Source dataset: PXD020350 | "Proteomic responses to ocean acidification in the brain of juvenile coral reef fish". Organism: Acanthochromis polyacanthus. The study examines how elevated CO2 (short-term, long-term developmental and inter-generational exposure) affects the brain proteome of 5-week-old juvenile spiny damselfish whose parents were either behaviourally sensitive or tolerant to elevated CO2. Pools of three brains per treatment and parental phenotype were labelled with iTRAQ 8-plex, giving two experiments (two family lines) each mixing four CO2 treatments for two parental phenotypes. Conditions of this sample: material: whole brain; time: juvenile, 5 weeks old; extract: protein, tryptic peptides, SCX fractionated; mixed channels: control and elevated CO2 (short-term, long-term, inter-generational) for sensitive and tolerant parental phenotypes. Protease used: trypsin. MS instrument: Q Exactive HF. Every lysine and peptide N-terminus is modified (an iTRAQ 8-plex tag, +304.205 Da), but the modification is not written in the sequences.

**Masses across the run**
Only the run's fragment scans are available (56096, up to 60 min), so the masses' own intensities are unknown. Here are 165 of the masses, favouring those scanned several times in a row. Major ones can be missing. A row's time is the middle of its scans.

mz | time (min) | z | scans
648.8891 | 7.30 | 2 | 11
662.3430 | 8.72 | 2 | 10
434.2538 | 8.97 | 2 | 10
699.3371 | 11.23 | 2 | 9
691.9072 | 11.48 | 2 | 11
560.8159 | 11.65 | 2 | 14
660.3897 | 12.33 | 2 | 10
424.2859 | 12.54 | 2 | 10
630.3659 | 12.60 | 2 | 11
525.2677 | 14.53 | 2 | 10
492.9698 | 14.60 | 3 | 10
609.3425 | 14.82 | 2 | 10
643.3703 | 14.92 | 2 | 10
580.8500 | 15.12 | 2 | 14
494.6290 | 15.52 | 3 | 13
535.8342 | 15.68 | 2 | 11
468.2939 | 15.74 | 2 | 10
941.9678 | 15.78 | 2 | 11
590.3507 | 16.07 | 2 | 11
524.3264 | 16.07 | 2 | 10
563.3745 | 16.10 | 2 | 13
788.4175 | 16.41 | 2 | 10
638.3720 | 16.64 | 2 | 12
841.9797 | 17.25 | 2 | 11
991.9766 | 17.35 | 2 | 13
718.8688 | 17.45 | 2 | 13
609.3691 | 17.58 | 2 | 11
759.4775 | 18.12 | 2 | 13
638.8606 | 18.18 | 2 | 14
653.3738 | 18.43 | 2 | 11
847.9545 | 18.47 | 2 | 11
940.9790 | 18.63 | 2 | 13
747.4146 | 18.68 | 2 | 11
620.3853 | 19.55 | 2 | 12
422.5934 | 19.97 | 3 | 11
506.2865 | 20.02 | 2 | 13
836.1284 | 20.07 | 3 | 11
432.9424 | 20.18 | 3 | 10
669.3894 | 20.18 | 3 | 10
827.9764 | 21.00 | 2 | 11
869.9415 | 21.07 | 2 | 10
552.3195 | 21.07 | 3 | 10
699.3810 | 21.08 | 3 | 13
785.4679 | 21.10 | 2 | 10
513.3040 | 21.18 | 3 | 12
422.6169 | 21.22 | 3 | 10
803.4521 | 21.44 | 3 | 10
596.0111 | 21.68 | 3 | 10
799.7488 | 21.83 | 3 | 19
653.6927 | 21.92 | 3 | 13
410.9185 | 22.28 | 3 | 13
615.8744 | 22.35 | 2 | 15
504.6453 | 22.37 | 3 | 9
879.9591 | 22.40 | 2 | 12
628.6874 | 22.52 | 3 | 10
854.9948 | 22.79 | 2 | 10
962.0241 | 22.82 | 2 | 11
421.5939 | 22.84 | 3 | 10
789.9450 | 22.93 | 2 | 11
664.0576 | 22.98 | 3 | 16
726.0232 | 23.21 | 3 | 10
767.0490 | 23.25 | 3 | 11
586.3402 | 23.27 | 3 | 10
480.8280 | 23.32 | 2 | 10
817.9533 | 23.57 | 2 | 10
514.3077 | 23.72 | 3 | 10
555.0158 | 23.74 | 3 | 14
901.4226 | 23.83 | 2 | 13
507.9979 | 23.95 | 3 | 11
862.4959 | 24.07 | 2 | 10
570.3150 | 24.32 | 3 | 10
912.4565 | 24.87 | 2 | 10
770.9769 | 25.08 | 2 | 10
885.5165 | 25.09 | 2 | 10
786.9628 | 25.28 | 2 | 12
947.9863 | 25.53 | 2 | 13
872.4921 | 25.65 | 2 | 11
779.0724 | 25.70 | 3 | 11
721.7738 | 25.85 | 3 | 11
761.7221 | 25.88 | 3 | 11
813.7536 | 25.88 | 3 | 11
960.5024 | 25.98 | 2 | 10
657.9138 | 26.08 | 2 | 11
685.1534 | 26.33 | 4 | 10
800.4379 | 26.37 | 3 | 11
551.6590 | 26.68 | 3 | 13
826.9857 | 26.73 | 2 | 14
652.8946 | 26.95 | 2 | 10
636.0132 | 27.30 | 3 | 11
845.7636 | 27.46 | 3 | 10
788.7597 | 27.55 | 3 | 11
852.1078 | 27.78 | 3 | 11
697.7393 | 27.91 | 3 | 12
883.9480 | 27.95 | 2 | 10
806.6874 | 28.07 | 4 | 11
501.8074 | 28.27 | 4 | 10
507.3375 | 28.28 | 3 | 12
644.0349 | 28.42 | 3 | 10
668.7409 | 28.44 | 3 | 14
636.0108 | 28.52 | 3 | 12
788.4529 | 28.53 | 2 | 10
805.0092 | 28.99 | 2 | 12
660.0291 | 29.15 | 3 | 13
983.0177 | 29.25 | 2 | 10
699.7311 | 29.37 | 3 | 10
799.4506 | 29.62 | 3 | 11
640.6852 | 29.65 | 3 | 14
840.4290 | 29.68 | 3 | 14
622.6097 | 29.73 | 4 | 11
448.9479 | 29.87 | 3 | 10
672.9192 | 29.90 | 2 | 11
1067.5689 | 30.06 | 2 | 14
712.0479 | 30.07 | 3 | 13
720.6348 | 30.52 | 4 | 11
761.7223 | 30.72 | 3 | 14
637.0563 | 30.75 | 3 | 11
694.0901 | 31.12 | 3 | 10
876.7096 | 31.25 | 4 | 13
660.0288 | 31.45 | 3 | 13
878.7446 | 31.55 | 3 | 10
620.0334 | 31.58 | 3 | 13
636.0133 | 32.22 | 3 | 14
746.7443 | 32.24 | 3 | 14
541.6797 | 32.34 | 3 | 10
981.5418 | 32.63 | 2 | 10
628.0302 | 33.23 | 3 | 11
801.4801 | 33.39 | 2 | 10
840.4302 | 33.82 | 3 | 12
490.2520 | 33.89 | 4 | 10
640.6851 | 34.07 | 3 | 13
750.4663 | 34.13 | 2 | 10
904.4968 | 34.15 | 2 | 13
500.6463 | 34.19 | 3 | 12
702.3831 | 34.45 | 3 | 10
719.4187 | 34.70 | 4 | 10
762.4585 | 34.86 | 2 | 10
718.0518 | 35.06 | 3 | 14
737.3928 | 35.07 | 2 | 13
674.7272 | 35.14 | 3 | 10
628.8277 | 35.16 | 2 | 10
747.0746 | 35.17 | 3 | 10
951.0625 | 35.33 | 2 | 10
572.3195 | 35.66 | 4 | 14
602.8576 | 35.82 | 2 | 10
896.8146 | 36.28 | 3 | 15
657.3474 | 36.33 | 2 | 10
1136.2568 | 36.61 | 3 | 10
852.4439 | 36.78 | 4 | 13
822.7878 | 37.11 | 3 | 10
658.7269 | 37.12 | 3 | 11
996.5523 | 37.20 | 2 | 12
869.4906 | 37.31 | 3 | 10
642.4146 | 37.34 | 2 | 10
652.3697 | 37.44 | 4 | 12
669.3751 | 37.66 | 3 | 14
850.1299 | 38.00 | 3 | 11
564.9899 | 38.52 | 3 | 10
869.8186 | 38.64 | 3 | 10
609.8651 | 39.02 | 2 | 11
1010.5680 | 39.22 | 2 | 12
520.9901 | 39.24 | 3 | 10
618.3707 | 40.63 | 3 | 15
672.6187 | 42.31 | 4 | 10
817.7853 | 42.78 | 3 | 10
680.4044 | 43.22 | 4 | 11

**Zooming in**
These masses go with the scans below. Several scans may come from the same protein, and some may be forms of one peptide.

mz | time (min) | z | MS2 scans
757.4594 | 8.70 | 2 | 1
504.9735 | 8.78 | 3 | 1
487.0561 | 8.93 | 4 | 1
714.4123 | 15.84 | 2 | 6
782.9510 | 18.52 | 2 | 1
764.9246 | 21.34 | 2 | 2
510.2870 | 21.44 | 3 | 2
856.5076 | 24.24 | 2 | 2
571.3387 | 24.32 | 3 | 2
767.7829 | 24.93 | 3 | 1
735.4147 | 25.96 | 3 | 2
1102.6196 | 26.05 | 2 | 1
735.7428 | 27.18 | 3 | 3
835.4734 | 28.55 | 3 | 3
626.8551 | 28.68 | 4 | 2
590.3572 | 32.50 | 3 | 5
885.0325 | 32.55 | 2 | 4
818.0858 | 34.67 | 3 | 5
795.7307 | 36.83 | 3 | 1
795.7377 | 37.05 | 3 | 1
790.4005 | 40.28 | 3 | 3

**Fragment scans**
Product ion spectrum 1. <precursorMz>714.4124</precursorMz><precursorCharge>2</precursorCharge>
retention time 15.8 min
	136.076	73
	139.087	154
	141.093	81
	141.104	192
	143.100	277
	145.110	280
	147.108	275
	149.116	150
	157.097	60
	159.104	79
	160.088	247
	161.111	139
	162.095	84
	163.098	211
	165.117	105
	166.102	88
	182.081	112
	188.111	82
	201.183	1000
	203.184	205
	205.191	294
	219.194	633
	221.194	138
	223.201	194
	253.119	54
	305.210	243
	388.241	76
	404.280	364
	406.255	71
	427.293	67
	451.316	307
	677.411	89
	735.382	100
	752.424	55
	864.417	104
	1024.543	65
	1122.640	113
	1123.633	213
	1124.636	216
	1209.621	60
Fragment assignments: 451.316 y1, 1024.543 y6, 404.280 b1, 735.382 b4, 864.417 b5, 305.210 whole tag
Candidate sequences:
  VTDDEIK, probability 0.90
From: SH3 domain containing GRB2 like 2a, endophilin A1 (A0A3Q1FXW0)

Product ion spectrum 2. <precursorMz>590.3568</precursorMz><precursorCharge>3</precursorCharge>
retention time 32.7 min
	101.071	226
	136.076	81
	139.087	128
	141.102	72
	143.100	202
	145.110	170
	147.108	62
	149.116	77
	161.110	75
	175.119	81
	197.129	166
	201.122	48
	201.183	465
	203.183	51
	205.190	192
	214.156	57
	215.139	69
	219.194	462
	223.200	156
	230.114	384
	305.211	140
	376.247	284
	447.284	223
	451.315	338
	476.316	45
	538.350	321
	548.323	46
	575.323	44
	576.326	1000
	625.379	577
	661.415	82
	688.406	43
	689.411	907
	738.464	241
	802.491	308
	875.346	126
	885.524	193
Fragment assignments: 451.315 y1, 538.350 y2, 625.379 y3, 738.464 y4, 376.247 b1, 447.284 b2, 576.326 b3, 689.411 b4, 802.491 b5, 688.406 y10-H2O^2, 885.524 b6-H2O, 548.323 a3, 661.415 a4, 197.129 internal-LT-H2O, 201.122 internal-LS, 215.139 internal-LT, 230.114 internal-TQ, 101.071 immonium Q, 305.211 whole tag
Candidate sequences:
  AAEILTQLSSK, probability 0.99
From: SH3 domain containing GRB2 like 2a, endophilin A1 (A0A3Q1FXW0)

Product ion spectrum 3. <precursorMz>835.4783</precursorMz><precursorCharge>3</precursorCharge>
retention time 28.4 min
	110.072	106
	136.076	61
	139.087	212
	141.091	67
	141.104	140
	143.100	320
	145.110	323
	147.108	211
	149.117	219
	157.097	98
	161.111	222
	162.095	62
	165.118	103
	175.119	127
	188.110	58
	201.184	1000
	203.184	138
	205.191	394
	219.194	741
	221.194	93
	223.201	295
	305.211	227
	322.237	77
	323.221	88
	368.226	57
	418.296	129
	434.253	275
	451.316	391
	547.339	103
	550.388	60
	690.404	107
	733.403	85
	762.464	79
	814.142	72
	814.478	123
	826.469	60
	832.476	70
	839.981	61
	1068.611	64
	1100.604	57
Fragment assignments: 451.316 y1, 550.388 y2, 826.469 y4, 434.253 b1, 547.339 b2, 733.403 b4, 832.476 b5, 690.404 b7^2, 839.981 b10^2, 762.464 y4-CH4SO, 814.142 prec-CH4SO^3, 305.211 whole tag, 814.478 prec-CH4SO^3 iso1
Candidate sequences:
  ELGEVKDALDM(ox)EVK, probability 0.90
From: SH3 domain containing GRB2 like 2a, endophilin A1 (A0A3Q1FXW0)

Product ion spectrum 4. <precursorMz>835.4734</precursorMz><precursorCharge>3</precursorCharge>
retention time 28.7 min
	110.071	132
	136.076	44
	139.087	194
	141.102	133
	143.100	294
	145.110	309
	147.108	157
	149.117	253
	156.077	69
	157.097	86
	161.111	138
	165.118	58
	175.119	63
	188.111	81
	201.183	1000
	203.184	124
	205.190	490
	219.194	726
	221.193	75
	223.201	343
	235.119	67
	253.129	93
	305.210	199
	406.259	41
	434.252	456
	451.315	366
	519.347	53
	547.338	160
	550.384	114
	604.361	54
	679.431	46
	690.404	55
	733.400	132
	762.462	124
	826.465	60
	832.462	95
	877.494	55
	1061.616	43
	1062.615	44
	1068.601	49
Same precursor as scan 3 and at about the same time. The peaks in common include that scan's b1, b2, b4, b5, b7^2, y1, y2 and y4.
Fragment assignments: 451.315 y1, 550.384 y2, 679.431 y3, 826.465 y4, 434.252 b1, 547.338 b2, 604.361 b3, 733.400 b4, 832.462 b5, 690.404 b7^2, 762.462 y4-CH4SO, 1061.616 y7-CH4SO, 877.494 y10-H2O^2, 406.259 a1, 519.347 a2, 305.210 whole tag, 1062.615 y7-CH4SO iso1
Candidate sequences:
  ELGEVKDALDM(ox)EVK, probability 0.99
From: SH3 domain containing GRB2 like 2a, endophilin A1 (A0A3Q1FXW0)

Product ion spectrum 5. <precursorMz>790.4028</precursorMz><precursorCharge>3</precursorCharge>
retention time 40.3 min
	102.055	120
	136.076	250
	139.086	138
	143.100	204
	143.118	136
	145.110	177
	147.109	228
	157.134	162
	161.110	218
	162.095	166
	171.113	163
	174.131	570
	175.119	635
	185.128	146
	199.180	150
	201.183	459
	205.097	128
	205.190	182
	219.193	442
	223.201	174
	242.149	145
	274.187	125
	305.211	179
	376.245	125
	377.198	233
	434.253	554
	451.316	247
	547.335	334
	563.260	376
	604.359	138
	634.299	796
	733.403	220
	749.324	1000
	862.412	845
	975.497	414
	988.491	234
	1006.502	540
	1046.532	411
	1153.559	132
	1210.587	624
Fragment assignments: 175.119 y1, 377.198 y3, 563.260 y5, 634.299 y6, 749.324 y7, 862.412 y8, 975.497 y9, 1046.532 y10, 434.253 b1, 547.335 b2, 604.359 b3, 733.403 b4, 1006.502 b7, 1153.559 b8, 1210.587 b9, 988.491 b7-H2O, 143.118 internal-LG-CO, 157.134 internal-LA-CO, 171.113 internal-LG, 185.128 internal-LA, 205.097 internal-GF, 242.149 internal-GLA, 102.055 immonium E, 305.211 whole tag
Candidate sequences:
  ELGEESGFGLALIDAGEAMR, probability 0.99
From: SH3 domain containing GRB2 like 2a, endophilin A1 (A0A3Q1FXW0)

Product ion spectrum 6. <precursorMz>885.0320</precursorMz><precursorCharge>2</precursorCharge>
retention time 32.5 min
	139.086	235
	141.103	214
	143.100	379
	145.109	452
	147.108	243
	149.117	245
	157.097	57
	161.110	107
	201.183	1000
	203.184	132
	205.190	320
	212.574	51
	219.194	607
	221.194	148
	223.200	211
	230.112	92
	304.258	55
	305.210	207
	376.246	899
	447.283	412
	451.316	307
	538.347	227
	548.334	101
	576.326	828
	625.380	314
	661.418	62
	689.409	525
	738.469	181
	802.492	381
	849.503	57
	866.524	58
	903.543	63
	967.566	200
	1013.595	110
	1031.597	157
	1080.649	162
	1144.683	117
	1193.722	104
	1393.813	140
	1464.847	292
The same neutral mass as scan 2, in a different charge state and at about the same time. Recurring here: scan 2's b2, b3, b4, b5, y1, y2, y3 and y4.
Fragment assignments: 451.316 y1, 538.347 y2, 625.380 y3, 738.469 y4, 866.524 y5, 967.566 y6, 1080.649 y7, 1393.813 y10, 376.246 b1, 447.283 b2, 576.326 b3, 689.409 b4, 802.492 b5, 903.543 b6, 1031.597 b7, 1144.683 b8, 1013.595 b7-H2O, 548.334 a3, 661.418 a4, 230.112 internal-TQ, 305.210 whole tag
Candidate sequences:
  AAEILTQLSSK, probability 0.99
From: SH3 domain containing GRB2 like 2a, endophilin A1 (A0A3Q1FXW0)

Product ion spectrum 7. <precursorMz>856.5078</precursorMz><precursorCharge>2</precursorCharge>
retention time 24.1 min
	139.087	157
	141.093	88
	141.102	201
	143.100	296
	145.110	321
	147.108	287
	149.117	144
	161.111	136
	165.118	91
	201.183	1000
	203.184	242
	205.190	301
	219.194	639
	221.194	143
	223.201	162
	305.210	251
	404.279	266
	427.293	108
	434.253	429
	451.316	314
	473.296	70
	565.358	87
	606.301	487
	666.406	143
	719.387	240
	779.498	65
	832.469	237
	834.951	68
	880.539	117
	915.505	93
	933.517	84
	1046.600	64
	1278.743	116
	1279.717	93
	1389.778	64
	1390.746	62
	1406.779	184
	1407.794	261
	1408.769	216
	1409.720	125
Fragment assignments: 451.316 y1, 565.358 y2, 666.406 y3, 779.498 y4, 880.539 y5, 1278.743 y9, 434.253 b1, 606.301 b3, 719.387 b4, 832.469 b5, 933.517 b6, 1046.600 b7, 915.505 b6-H2O, 305.210 whole tag
Candidate sequences:
  EGDIITLTNK, probability 0.99
From: SH3 domain containing GRB2 like 2a, endophilin A1 (A0A3Q1FXW0)

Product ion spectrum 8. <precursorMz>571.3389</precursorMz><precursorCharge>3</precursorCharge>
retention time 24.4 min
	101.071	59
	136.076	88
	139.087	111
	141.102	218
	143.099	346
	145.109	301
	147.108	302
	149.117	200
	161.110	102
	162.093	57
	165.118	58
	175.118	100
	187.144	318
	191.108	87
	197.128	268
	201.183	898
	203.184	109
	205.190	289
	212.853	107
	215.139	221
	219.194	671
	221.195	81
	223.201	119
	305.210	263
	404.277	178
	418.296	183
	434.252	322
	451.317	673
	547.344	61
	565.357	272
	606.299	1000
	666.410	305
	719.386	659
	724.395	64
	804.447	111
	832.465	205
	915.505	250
The same neutral mass as scan 7, at another charge and at about the same time. Shared peaks include that scan's b1, b3, b4, b5, y1, y2 and y3.
Fragment assignments: 451.317 y1, 565.357 y2, 666.410 y3, 434.252 b1, 606.299 b3, 719.386 b4, 832.465 b5, 547.344 y2-H2O, 915.505 b6-H2O, 305.210 whole tag
Candidate sequences:
  EGDIITLTNK, probability 0.99
From: SH3 domain containing GRB2 like 2a, endophilin A1 (A0A3Q1FXW0)

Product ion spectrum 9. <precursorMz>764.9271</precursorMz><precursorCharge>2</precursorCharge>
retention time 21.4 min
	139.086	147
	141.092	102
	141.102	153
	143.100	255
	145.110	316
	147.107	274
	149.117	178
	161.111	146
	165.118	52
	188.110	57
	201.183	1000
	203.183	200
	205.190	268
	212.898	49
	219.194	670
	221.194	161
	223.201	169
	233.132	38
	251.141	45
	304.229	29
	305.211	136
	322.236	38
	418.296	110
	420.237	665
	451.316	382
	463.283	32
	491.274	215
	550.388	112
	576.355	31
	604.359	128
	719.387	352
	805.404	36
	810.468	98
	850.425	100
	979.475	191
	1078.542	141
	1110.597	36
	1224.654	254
Fragment assignments: 451.316 y1, 550.388 y2, 810.468 y4, 420.237 b1, 491.274 b2, 604.359 b3, 719.387 b4, 850.425 b5, 979.475 b6, 1078.542 b7, 463.283 a2, 576.355 a3, 305.211 whole tag
Candidate sequences:
  DALDMEVK, probability 0.99
From: SH3 domain containing GRB2 like 2a, endophilin A1 (A0A3Q1FXW0)

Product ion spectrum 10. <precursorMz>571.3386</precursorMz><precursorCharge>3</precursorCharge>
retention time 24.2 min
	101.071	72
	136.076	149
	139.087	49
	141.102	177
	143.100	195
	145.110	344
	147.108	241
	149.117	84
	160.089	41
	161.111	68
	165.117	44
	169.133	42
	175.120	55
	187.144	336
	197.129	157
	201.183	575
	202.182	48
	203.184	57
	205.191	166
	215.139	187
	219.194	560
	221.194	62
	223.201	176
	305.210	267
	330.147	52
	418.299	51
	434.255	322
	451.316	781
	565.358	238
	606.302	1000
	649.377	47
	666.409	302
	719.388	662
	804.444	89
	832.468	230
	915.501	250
Same precursor as scan 8 and at about the same time. Recurring here: that scan's b1, b3, b4, b5, y1, y2 and y3.
Fragment assignments: 451.316 y1, 565.358 y2, 666.409 y3, 434.255 b1, 606.302 b3, 719.388 b4, 832.468 b5, 649.377 y3-NH3, 915.501 b6-H2O, 187.144 internal-IT-CO, 197.129 internal-IT-H2O, 215.139 internal-IT, 305.210 whole tag
Candidate sequences:
  EGDIITLTNK, probability 0.99
From: SH3 domain containing GRB2 like 2a, endophilin A1 (A0A3Q1FXW0)

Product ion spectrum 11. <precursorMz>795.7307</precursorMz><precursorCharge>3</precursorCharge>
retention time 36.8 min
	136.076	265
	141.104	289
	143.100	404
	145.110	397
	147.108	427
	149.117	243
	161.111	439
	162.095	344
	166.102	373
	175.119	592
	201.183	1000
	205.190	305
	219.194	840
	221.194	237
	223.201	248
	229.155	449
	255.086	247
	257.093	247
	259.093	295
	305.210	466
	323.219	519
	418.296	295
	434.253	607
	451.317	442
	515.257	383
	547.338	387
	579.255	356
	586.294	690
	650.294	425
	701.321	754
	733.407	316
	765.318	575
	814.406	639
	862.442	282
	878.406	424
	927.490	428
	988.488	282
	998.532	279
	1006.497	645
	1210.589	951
Compared with scan 5, the neutral mass is about 15.98 Da heavier. Shared peaks include scan 5's b1, b2, b4, b7, b9 and y1. Moved by the same mass: that scan's y5 to 579.255, y6 to 650.294, y7 to 765.318, y8 to 878.406.
Fragment assignments: 175.119 y1, 579.255 y5, 650.294 y6, 765.318 y7, 878.406 y8, 434.253 b1, 547.338 b2, 733.407 b4, 862.442 b5, 1006.497 b7, 1210.589 b9, 515.257 y5-CH4SO, 586.294 y6-CH4SO, 701.321 y7-CH4SO, 814.406 y8-CH4SO, 927.490 y9-CH4SO, 998.532 y10-CH4SO, 988.488 b7-H2O, 305.210 whole tag
Candidate sequences:
  ELGEESGFGLALIDAGEAM(ox)R, probability 0.99
From: SH3 domain containing GRB2 like 2a, endophilin A1 (A0A3Q1FXW0)

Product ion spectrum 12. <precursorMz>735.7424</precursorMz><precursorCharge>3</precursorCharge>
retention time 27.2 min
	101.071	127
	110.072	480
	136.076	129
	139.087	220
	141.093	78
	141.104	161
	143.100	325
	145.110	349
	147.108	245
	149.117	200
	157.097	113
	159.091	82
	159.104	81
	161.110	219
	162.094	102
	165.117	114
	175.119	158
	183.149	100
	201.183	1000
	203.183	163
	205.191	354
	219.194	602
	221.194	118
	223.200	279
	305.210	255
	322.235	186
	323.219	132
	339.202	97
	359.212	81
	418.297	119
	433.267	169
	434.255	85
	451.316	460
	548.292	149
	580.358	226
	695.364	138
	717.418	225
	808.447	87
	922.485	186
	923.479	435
Fragment assignments: 451.316 y1, 580.358 y2, 717.418 y3, 359.212 y3^2, 433.267 b1, 548.292 b2, 695.364 b3, 808.447 b4, 923.479 b5, 339.202 internal-PLQ, 101.071 immonium Q, 110.072 immonium H, 305.210 whole tag
Candidate sequences:
  QN(deam)FIDPLQNLHEK, probability 0.70
  Q(deam)NFIDPLQNLHEK, probability 0.25
The fragments leave the site open.
From: SH3 domain containing GRB2 like 2a, endophilin A1 (A0A3Q1FXW0)

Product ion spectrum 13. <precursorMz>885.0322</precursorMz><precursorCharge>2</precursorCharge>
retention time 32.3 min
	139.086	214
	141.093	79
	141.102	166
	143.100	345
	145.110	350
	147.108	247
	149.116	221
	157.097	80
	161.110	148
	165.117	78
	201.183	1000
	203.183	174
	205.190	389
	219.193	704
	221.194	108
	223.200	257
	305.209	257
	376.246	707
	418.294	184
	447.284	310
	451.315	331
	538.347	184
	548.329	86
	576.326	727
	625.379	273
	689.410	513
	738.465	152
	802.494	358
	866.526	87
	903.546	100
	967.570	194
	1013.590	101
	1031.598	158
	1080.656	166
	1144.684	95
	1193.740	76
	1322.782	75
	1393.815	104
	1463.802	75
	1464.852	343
The same precursor as scan 6 and at about the same time. Recurring here: that scan's y1, y2, y3, y4, y5, y6, y7 and y10.
Fragment assignments: 451.315 y1, 538.347 y2, 625.379 y3, 738.465 y4, 866.526 y5, 967.570 y6, 1080.656 y7, 1193.740 y8, 1322.782 y9, 1393.815 y10, 376.246 b1, 447.284 b2, 576.326 b3, 689.410 b4, 802.494 b5, 903.546 b6, 1031.598 b7, 1144.684 b8, 1013.590 b7-H2O, 548.329 a3, 305.209 whole tag
Candidate sequences:
  AAEILTQLSSK, probability 0.99
From: SH3 domain containing GRB2 like 2a, endophilin A1 (A0A3Q1FXW0)

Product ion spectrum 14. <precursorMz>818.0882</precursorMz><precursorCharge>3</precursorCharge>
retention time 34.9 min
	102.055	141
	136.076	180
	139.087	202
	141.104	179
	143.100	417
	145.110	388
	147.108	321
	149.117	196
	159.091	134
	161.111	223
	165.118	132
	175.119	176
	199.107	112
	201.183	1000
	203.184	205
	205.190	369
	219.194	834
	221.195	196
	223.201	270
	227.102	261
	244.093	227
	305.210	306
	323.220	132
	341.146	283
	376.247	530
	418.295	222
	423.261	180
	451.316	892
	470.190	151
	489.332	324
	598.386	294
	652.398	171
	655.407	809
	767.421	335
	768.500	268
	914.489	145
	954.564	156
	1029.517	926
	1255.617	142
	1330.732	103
Fragment assignments: 451.316 y1, 598.386 y2, 655.407 y3, 768.500 y4, 954.564 y6, 376.247 b1, 489.332 b2, 652.398 b3, 767.421 b4, 914.489 b5, 1029.517 b6, 1255.617 b8, 199.107 internal-PE-CO, 227.102 internal-PE, 244.093 internal-EN, 341.146 internal-PEN, 470.190 internal-PENE, 102.055 immonium E, 136.076 immonium Y, 305.210 whole tag
Candidate sequences:
  ALYDFDPENEGELGFK, probability 0.99
From: SH3 domain containing GRB2 like 2a, endophilin A1 (A0A3Q1FXW0)

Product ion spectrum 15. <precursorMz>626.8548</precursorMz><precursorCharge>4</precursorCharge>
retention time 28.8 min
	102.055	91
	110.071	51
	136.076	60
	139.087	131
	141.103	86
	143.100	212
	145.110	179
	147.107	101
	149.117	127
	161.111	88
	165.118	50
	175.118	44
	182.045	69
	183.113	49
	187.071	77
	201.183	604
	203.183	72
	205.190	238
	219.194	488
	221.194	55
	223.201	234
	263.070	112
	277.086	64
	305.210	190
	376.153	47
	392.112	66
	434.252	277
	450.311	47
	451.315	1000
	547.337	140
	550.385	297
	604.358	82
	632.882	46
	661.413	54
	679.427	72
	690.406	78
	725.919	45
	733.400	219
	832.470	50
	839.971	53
The same neutral mass as scan 4, at another charge and at about the same time. Shared peaks include that scan's b2, b3, b4, b5, b7^2, y1, y2 and y3.
Fragment assignments: 451.315 y1, 550.385 y2, 679.427 y3, 434.252 b1, 547.337 b2, 604.358 b3, 733.400 b4, 832.470 b5, 632.882 b6^2, 690.406 b7^2, 725.919 b8^2, 839.971 b10^2, 661.413 y3-H2O, 376.153 internal-LDM(ox), 392.112 internal-DM(ox)E, 102.055 immonium E, 305.210 whole tag
Candidate sequences:
  ELGEVKDALDM(ox)EVK, probability 0.99
From: SH3 domain containing GRB2 like 2a, endophilin A1 (A0A3Q1FXW0)

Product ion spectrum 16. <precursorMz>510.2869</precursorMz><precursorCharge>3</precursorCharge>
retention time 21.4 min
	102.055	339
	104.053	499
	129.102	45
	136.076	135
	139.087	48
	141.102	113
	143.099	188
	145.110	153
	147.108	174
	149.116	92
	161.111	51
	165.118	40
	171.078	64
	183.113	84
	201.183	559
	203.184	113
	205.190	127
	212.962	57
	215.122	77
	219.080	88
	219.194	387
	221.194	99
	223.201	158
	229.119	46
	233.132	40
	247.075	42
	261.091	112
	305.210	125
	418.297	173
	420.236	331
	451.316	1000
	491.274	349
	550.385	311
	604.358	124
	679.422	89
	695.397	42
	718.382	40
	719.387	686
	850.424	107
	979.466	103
Same neutral mass as scan 9, at another charge and at about the same time. Recurring here: that scan's b1, b2, b3, b4, b5, b6, y1 and y2.
Fragment assignments: 451.316 y1, 550.385 y2, 679.422 y3, 420.236 b1, 491.274 b2, 604.358 b3, 719.387 b4, 850.424 b5, 979.466 b6, 219.080 internal-DM-CO, 229.119 internal-LD, 247.075 internal-DM, 261.091 internal-ME, 102.055 immonium E, 104.053 immonium M, 305.210 whole tag
Candidate sequences:
  DALDMEVK, probability 0.99
From: SH3 domain containing GRB2 like 2a, endophilin A1 (A0A3Q1FXW0)

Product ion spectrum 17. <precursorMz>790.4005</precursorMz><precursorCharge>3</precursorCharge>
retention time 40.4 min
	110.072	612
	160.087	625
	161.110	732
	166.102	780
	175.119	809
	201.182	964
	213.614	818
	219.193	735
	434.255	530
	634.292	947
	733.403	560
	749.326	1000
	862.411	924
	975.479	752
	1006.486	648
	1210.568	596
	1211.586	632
The same precursor as scan 5 and at about the same time. Recurring here: scan 5's b4, b7, b9, y1, y6, y7, y8 and y9.
Fragment assignments: 175.119 y1, 634.292 y6, 749.326 y7, 862.411 y8, 975.479 y9, 434.255 b1, 733.403 b4, 1006.486 b7, 1210.568 b9
Candidate sequences:
  ELGEESGFGLALIDAGEAMR, probability 0.90
From: SH3 domain containing GRB2 like 2a, endophilin A1 (A0A3Q1FXW0)

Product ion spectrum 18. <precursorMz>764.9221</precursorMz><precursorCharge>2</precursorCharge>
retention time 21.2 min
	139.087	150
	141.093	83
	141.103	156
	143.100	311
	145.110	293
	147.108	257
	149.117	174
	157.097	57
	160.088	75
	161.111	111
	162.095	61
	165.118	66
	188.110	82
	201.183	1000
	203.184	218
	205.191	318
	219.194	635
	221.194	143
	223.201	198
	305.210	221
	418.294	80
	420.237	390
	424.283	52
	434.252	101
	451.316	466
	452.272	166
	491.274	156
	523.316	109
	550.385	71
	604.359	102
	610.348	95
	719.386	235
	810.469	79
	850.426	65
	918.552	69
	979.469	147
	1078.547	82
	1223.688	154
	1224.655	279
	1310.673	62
The same neutral mass as scan 16, at another charge and at about the same time. Shared peaks include scan 16's b1, b2, b3, b4, b5, b6, y1 and y2.
Fragment assignments: 451.316 y1, 550.385 y2, 810.469 y4, 420.237 b1, 491.274 b2, 604.359 b3, 719.386 b4, 850.426 b5, 979.469 b6, 305.210 whole tag
Candidate sequences:
  DALDMEVK, probability 0.90
From: SH3 domain containing GRB2 like 2a, endophilin A1 (A0A3Q1FXW0)

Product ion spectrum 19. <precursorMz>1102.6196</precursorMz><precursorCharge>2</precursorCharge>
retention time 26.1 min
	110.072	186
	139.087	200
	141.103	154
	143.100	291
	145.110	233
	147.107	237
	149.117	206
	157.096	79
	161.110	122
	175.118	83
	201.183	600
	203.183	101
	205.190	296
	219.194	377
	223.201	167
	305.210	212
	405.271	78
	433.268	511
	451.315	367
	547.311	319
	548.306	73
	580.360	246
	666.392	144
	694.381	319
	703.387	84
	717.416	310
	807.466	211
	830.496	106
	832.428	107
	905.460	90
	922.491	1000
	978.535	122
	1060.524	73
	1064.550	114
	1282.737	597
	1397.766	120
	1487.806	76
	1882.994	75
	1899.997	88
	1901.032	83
Fragment assignments: 451.315 y1, 580.360 y2, 717.416 y3, 830.496 y4, 1282.737 y8, 1397.766 y9, 433.268 b1, 547.311 b2, 694.381 b3, 807.466 b4, 922.491 b5, 1487.806 b10, 905.460 b5-NH3, 405.271 a1, 666.392 a3, 703.387 internal-PLQNLH, 110.072 immonium H, 305.210 whole tag
Candidate sequences:
  QNFIDPLQNLHEK, probability 0.99
From: SH3 domain containing GRB2 like 2a, endophilin A1 (A0A3Q1FXW0)

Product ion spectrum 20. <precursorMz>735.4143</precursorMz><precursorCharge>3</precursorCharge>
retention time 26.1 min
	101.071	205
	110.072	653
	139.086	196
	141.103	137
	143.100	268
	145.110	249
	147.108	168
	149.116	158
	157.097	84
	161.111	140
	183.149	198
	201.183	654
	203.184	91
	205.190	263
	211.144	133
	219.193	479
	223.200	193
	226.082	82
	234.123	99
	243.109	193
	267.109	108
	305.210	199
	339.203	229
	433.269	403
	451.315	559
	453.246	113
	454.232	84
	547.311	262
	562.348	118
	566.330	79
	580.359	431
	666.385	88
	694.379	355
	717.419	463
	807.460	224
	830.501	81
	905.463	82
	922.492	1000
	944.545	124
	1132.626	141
The same neutral mass as scan 19, at another charge and at about the same time. The peaks in common include scan 19's b2, b3, b4, b5, y1, y2, y3 and y4.
Fragment assignments: 451.315 y1, 580.359 y2, 717.419 y3, 830.501 y4, 944.545 y5, 433.269 b1, 547.311 b2, 694.379 b3, 807.460 b4, 922.492 b5, 1132.626 b7, 562.348 y2-H2O, 905.463 b5-NH3, 666.385 a3, 183.149 internal-PL-CO, 211.144 internal-PL, 243.109 internal-QN, 267.109 internal-HE, 339.203 internal-PLQ, 453.246 internal-PLQN, 566.330 internal-PLQNL, 101.071 immonium Q, 110.072 immonium H, 305.210 whole tag
Candidate sequences:
  QNFIDPLQNLHEK, probability 0.99
From: SH3 domain containing GRB2 like 2a, endophilin A1 (A0A3Q1FXW0)

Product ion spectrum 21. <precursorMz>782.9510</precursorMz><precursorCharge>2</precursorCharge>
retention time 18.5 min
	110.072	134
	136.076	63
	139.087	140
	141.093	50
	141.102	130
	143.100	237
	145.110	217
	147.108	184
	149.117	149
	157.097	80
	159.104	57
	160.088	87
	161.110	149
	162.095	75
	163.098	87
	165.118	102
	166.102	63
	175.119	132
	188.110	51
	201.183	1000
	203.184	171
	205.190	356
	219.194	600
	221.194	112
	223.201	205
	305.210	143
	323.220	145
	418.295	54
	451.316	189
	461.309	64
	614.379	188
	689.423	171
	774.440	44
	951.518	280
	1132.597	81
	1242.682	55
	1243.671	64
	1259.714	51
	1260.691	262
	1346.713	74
Fragment assignments: 451.316 y1, 614.379 y2, 461.309 b1, 689.423 b3, 951.518 b5, 774.440 prec-NH3^2, 136.076 immonium Y, 305.210 whole tag
Candidate sequences:
  RLDFDYK, probability 0.99
From: SH3 domain containing GRB2 like 2a, endophilin A1 (A0A3Q1FXW0)

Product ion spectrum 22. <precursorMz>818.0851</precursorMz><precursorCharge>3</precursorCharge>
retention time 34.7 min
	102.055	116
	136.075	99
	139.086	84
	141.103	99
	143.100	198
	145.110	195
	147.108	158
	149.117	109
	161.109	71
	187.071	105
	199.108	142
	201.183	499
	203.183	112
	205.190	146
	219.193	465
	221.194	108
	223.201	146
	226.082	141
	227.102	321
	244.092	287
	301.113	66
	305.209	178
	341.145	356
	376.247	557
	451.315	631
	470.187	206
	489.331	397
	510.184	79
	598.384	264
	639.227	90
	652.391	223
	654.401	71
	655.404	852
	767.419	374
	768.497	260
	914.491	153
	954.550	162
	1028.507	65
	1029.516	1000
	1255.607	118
Same precursor as scan 14 and at about the same time. Recurring here: scan 14's b4, b5, b6, b8, y1, y2, y3 and y6.
Fragment assignments: 451.315 y1, 598.384 y2, 655.404 y3, 954.550 y6, 376.247 b1, 489.331 b2, 652.391 b3, 767.419 b4, 914.491 b5, 1029.516 b6, 1255.607 b8, 187.071 internal-EG, 199.108 internal-PE-CO, 226.082 internal-EN-H2O, 227.102 internal-PE, 244.092 internal-EN, 301.113 internal-NEG, 341.145 internal-PEN, 470.187 internal-PENE, 102.055 immonium E, 136.075 immonium Y, 305.209 whole tag
Candidate sequences:
  ALYDFDPENEGELGFK, probability 0.99
From: SH3 domain containing GRB2 like 2a, endophilin A1 (A0A3Q1FXW0)

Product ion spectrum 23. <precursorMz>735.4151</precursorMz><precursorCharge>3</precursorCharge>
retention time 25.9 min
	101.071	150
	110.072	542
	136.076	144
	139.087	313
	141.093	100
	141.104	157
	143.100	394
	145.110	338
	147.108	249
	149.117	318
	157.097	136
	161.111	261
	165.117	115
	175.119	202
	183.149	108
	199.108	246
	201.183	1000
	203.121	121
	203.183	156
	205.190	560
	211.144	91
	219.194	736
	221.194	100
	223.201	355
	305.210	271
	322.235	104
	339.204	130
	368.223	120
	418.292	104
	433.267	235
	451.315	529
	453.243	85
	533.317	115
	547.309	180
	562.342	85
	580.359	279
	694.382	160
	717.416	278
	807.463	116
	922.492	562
Same neutral mass as scan 19, at another charge and at about the same time. Recurring here: scan 19's b1, b2, b3, b4, b5, y1, y2 and y3.
Fragment assignments: 451.315 y1, 580.359 y2, 717.416 y3, 433.267 b1, 547.309 b2, 694.382 b3, 807.463 b4, 922.492 b5, 562.342 y2-H2O, 453.243 internal-PLQN, 101.071 immonium Q, 110.072 immonium H, 305.210 whole tag
Candidate sequences:
  QNFIDPLQNLHEK, probability 0.99
From: SH3 domain containing GRB2 like 2a, endophilin A1 (A0A3Q1FXW0)

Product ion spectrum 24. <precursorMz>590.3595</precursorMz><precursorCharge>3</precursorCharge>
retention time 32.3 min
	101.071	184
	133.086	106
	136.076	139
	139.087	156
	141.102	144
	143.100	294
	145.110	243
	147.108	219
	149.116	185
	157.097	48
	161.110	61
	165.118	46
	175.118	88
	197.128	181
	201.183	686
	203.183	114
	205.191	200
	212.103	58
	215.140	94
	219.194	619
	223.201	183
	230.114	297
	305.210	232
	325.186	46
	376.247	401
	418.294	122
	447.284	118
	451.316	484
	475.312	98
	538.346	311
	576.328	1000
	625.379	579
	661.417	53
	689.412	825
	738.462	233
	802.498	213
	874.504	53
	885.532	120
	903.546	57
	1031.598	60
Same neutral mass as scan 13, in a different charge state and at about the same time. The peaks in common include scan 13's b4, b5, b6, b7, y1, y2, y3 and y4.
Fragment assignments: 451.316 y1, 538.346 y2, 625.379 y3, 738.462 y4, 376.247 b1, 447.284 b2, 576.328 b3, 689.412 b4, 802.498 b5, 903.546 b6, 1031.598 b7, 885.532 b6-H2O, 661.417 a4, 197.128 internal-LT-H2O, 212.103 internal-TQ-H2O, 215.140 internal-LT, 230.114 internal-TQ, 101.071 immonium Q, 305.210 whole tag
Candidate sequences:
  AAEILTQLSSK, probability 0.99
From: SH3 domain containing GRB2 like 2a, endophilin A1 (A0A3Q1FXW0)

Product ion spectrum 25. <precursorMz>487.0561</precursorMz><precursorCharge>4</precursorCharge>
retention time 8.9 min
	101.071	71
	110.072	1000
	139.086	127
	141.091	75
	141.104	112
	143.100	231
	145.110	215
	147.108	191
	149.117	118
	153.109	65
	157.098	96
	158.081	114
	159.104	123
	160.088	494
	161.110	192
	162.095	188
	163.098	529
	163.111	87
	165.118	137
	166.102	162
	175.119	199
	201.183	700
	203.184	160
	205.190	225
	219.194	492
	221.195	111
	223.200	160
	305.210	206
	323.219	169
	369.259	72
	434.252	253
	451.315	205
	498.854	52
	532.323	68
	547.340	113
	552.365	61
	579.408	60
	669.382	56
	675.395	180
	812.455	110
Fragment assignments: 451.315 y1, 498.854 y3^2, 434.252 b1, 547.340 b2, 675.395 b3, 812.455 b4, 101.071 immonium Q, 110.072 immonium H, 305.210 whole tag
Candidate sequences:
  EIQHHLKK, probability 0.99
From: SH3 domain containing GRB2 like 2a, endophilin A1 (A0A3Q1FXW0)

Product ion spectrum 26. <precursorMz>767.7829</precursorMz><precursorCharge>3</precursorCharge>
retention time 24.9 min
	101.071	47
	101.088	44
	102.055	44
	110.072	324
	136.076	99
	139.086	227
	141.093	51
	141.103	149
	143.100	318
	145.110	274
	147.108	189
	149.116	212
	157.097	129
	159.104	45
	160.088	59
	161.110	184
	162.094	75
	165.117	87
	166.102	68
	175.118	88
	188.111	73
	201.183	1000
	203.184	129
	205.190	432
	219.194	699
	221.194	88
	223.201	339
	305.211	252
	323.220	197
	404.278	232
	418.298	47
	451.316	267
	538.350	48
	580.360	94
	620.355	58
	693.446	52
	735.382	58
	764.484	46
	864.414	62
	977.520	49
Relative to scan 1, this peptide measures about 873.52 Da heavier. Recurring here: scan 1's b1, b4, b5 and y1.
Fragment assignments: 451.316 y1, 580.360 y2, 693.446 y3, 764.484 y4, 404.278 b1, 620.355 b3, 735.382 b4, 864.414 b5, 977.520 b6, 101.071 immonium Q, 102.055 immonium E, 305.211 whole tag
Candidate sequences:
  VTDDEIKQALEK, probability 0.90
From: SH3 domain containing GRB2 like 2a, endophilin A1 (A0A3Q1FXW0)

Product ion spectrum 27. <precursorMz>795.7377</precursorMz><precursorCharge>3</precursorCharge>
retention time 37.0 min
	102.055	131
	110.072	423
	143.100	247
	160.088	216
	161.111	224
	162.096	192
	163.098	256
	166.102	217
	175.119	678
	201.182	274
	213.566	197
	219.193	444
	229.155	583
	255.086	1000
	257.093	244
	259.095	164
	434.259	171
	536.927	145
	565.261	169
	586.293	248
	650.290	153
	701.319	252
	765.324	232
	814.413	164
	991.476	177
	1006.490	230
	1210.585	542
The same precursor as scan 11 and at about the same time. The peaks in common include that scan's b1, b7, b9, y1, y6 and y7.
Fragment assignments: 175.119 y1, 650.290 y6, 765.324 y7, 991.476 y9, 434.259 b1, 1006.490 b7, 1210.585 b9, 586.293 y6-CH4SO, 701.319 y7-CH4SO, 102.055 immonium E
Candidate sequences:
  ELGEESGFGLALIDAGEAM(ox)R, probability 0.90
From: SH3 domain containing GRB2 like 2a, endophilin A1 (A0A3Q1FXW0)

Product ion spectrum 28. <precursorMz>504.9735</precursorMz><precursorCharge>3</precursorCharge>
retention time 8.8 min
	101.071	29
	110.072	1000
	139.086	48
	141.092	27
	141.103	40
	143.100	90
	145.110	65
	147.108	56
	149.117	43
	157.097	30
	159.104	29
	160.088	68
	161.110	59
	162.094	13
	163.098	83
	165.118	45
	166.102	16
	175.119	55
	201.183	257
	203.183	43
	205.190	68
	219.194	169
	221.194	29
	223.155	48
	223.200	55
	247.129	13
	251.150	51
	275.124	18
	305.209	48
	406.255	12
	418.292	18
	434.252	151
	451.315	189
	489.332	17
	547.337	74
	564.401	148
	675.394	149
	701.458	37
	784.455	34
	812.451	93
Against scan 25, the neutral mass is about 432.30 Da lighter. Shared peaks include that scan's b1, b2, b3, b4 and y1.
Fragment assignments: 451.315 y1, 564.401 y2, 701.458 y3, 434.252 b1, 547.337 b2, 675.394 b3, 812.451 b4, 406.255 a1, 784.455 a4, 223.155 internal-HL-CO, 247.129 internal-HH-CO, 251.150 internal-HL, 275.124 internal-HH, 101.071 immonium Q, 110.072 immonium H, 305.209 whole tag
Candidate sequences:
  EIQHHLK, probability 0.99
From: SH3 domain containing GRB2 like 2a, endophilin A1 (A0A3Q1FXW0)

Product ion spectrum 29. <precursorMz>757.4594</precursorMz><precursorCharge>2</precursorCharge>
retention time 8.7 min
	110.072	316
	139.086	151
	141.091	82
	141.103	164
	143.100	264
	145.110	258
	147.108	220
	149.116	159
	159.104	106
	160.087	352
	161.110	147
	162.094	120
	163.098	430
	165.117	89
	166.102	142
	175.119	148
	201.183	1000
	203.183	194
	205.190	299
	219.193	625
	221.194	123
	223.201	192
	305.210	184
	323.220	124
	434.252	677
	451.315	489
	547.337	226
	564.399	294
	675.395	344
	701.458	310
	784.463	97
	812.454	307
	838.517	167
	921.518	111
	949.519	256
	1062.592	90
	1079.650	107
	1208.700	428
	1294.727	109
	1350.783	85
Fragment assignments: 451.315 y1, 564.399 y2, 701.458 y3, 838.517 y4, 1079.650 y6, 434.252 b1, 547.337 b2, 675.395 b3, 812.454 b4, 949.519 b5, 1062.592 b6, 784.463 a4, 921.518 a5, 110.072 immonium H, 305.210 whole tag
Candidate sequences:
  EIQHHLK isolated at M+1, probability 0.99
From: SH3 domain containing GRB2 like 2a, endophilin A1 (A0A3Q1FXW0)

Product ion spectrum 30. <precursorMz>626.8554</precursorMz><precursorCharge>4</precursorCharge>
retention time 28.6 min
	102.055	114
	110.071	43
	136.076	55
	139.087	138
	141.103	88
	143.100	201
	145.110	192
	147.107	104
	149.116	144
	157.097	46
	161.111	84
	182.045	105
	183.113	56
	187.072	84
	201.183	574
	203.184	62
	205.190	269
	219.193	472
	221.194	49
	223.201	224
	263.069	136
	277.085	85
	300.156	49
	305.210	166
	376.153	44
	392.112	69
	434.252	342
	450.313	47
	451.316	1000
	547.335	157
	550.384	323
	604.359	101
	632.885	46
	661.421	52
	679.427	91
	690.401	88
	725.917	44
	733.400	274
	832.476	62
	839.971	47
The same precursor as scan 15 and at about the same time. The peaks in common include that scan's b5, b6^2, b7^2, b8^2, b10^2, y1, y2 and y3.
Fragment assignments: 451.316 y1, 550.384 y2, 679.427 y3, 434.252 b1, 547.335 b2, 604.359 b3, 733.400 b4, 832.476 b5, 632.885 b6^2, 690.401 b7^2, 725.917 b8^2, 839.971 b10^2, 661.421 y3-H2O, 187.072 internal-GE, 263.069 internal-DM(ox), 277.085 internal-M(ox)E, 300.156 internal-LGE, 376.153 internal-LDM(ox), 392.112 internal-DM(ox)E, 102.055 immonium E, 305.210 whole tag
Candidate sequences:
  ELGEVKDALDM(ox)EVK, probability 0.99
From: SH3 domain containing GRB2 like 2a, endophilin A1 (A0A3Q1FXW0)

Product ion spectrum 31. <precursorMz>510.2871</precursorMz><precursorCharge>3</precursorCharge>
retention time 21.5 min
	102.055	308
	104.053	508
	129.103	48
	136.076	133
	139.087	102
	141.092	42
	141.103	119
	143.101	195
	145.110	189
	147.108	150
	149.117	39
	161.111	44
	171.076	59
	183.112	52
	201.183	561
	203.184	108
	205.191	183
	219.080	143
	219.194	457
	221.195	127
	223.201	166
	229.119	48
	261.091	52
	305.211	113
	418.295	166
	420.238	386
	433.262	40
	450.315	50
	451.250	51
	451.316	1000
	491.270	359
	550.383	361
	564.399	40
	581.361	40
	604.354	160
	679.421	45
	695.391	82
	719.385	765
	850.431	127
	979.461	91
The same neutral mass as scan 9, at another charge and at about the same time. The peaks in common include that scan's b1, b2, b3, b4, b5, b6, y1 and y2.
Fragment assignments: 451.316 y1, 550.383 y2, 679.421 y3, 420.238 b1, 491.270 b2, 604.354 b3, 719.385 b4, 850.431 b5, 979.461 b6, 229.119 internal-LD, 261.091 internal-ME, 102.055 immonium E, 104.053 immonium M, 305.211 whole tag
Candidate sequences:
  DALDMEVK, probability 0.99
From: SH3 domain containing GRB2 like 2a, endophilin A1 (A0A3Q1FXW0)

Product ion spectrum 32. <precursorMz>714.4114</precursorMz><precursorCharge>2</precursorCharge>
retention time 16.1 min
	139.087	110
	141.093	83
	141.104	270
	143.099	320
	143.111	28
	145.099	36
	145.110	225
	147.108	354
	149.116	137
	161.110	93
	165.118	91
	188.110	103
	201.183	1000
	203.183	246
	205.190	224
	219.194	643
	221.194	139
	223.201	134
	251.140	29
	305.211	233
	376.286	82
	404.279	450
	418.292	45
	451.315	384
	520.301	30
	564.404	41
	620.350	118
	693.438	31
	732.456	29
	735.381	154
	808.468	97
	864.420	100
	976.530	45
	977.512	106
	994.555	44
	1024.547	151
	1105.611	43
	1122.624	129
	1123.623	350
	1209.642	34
Same precursor as scan 1 and at about the same time. Shared peaks include scan 1's b1, b4, b5, y1 and y6.
Fragment assignments: 451.315 y1, 564.404 y2, 693.438 y3, 808.468 y4, 1024.547 y6, 404.279 b1, 620.350 b3, 735.381 b4, 864.420 b5, 977.512 b6, 376.286 a1, 305.211 whole tag
Candidate sequences:
  VTDDEIK, probability 0.99
From: SH3 domain containing GRB2 like 2a, endophilin A1 (A0A3Q1FXW0)

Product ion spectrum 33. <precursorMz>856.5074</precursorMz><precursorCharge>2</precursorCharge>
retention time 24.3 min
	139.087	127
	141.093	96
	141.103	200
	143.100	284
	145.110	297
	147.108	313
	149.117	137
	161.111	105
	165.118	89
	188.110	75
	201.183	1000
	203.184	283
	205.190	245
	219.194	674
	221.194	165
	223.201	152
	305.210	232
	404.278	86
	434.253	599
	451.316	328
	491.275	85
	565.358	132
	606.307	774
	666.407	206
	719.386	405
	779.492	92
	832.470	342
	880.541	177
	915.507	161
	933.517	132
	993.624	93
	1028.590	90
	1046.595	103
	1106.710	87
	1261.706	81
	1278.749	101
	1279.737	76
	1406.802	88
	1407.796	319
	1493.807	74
Same precursor as scan 7 and at about the same time. Recurring here: that scan's b6, b7, y1, y2, y3, y4, y5 and y9.
Fragment assignments: 451.316 y1, 565.358 y2, 666.407 y3, 779.492 y4, 880.541 y5, 993.624 y6, 1106.710 y7, 1278.749 y9, 434.253 b1, 491.275 b2, 606.307 b3, 719.386 b4, 832.470 b5, 933.517 b6, 1046.595 b7, 1261.706 b9, 915.507 b6-H2O, 1028.590 b7-H2O, 305.210 whole tag
Candidate sequences:
  EGDIITLTNK, probability 0.99
From: SH3 domain containing GRB2 like 2a, endophilin A1 (A0A3Q1FXW0)

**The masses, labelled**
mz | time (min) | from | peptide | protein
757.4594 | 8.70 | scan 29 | EIQHHLK isolated at M+1 | SH3 domain containing GRB2 like 2a, endophilin A1 (A0A3Q1FXW0)
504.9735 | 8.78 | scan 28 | EIQHHLK | SH3 domain containing GRB2 like 2a, endophilin A1 (A0A3Q1FXW0)
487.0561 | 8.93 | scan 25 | EIQHHLKK | SH3 domain containing GRB2 like 2a, endophilin A1 (A0A3Q1FXW0)
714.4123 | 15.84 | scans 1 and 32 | VTDDEIK | SH3 domain containing GRB2 like 2a, endophilin A1 (A0A3Q1FXW0)
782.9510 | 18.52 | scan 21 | RLDFDYK | SH3 domain containing GRB2 like 2a, endophilin A1 (A0A3Q1FXW0)
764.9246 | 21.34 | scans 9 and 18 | DALDMEVK | SH3 domain containing GRB2 like 2a, endophilin A1 (A0A3Q1FXW0)
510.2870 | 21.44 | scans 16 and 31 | DALDMEVK | SH3 domain containing GRB2 like 2a, endophilin A1 (A0A3Q1FXW0)
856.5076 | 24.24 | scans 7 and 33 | EGDIITLTNK | SH3 domain containing GRB2 like 2a, endophilin A1 (A0A3Q1FXW0)
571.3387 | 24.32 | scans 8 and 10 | EGDIITLTNK | SH3 domain containing GRB2 like 2a, endophilin A1 (A0A3Q1FXW0)
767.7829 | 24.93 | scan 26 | VTDDEIKQALEK | SH3 domain containing GRB2 like 2a, endophilin A1 (A0A3Q1FXW0)
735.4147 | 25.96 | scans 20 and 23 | QNFIDPLQNLHEK | SH3 domain containing GRB2 like 2a, endophilin A1 (A0A3Q1FXW0)
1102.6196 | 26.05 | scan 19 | QNFIDPLQNLHEK | SH3 domain containing GRB2 like 2a, endophilin A1 (A0A3Q1FXW0)
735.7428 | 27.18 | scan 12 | QN(deam)FIDPLQNLHEK (site uncertain) | SH3 domain containing GRB2 like 2a, endophilin A1 (A0A3Q1FXW0)
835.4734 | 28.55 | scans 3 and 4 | ELGEVKDALDM(ox)EVK | SH3 domain containing GRB2 like 2a, endophilin A1 (A0A3Q1FXW0)
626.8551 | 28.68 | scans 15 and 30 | ELGEVKDALDM(ox)EVK | SH3 domain containing GRB2 like 2a, endophilin A1 (A0A3Q1FXW0)
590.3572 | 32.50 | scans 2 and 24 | AAEILTQLSSK | SH3 domain containing GRB2 like 2a, endophilin A1 (A0A3Q1FXW0)
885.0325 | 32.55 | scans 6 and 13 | AAEILTQLSSK | SH3 domain containing GRB2 like 2a, endophilin A1 (A0A3Q1FXW0)
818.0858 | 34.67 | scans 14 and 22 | ALYDFDPENEGELGFK | SH3 domain containing GRB2 like 2a, endophilin A1 (A0A3Q1FXW0)
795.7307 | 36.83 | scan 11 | ELGEESGFGLALIDAGEAM(ox)R | SH3 domain containing GRB2 like 2a, endophilin A1 (A0A3Q1FXW0)
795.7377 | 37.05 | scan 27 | ELGEESGFGLALIDAGEAM(ox)R | SH3 domain containing GRB2 like 2a, endophilin A1 (A0A3Q1FXW0)
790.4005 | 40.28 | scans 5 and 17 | ELGEESGFGLALIDAGEAMR | SH3 domain containing GRB2 like 2a, endophilin A1 (A0A3Q1FXW0)

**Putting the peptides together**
- Scans 1, 2, 3, 4, 5, 6, 7, 8, 9, 10, 11, 12, 13, 14, 15, 16, 17, 18, 19, 20, 21, 22, 23, 24, 25, 26, 27, 28, 29, 30, 31, 32 and 33: 12 peptides of SH3 domain containing GRB2 like 2a, endophilin A1 (A0A3Q1FXW0). These scans cover residues 103-149, 153-160, 165-171, 178-189, 229-239 and 308-333 of its 363 residues.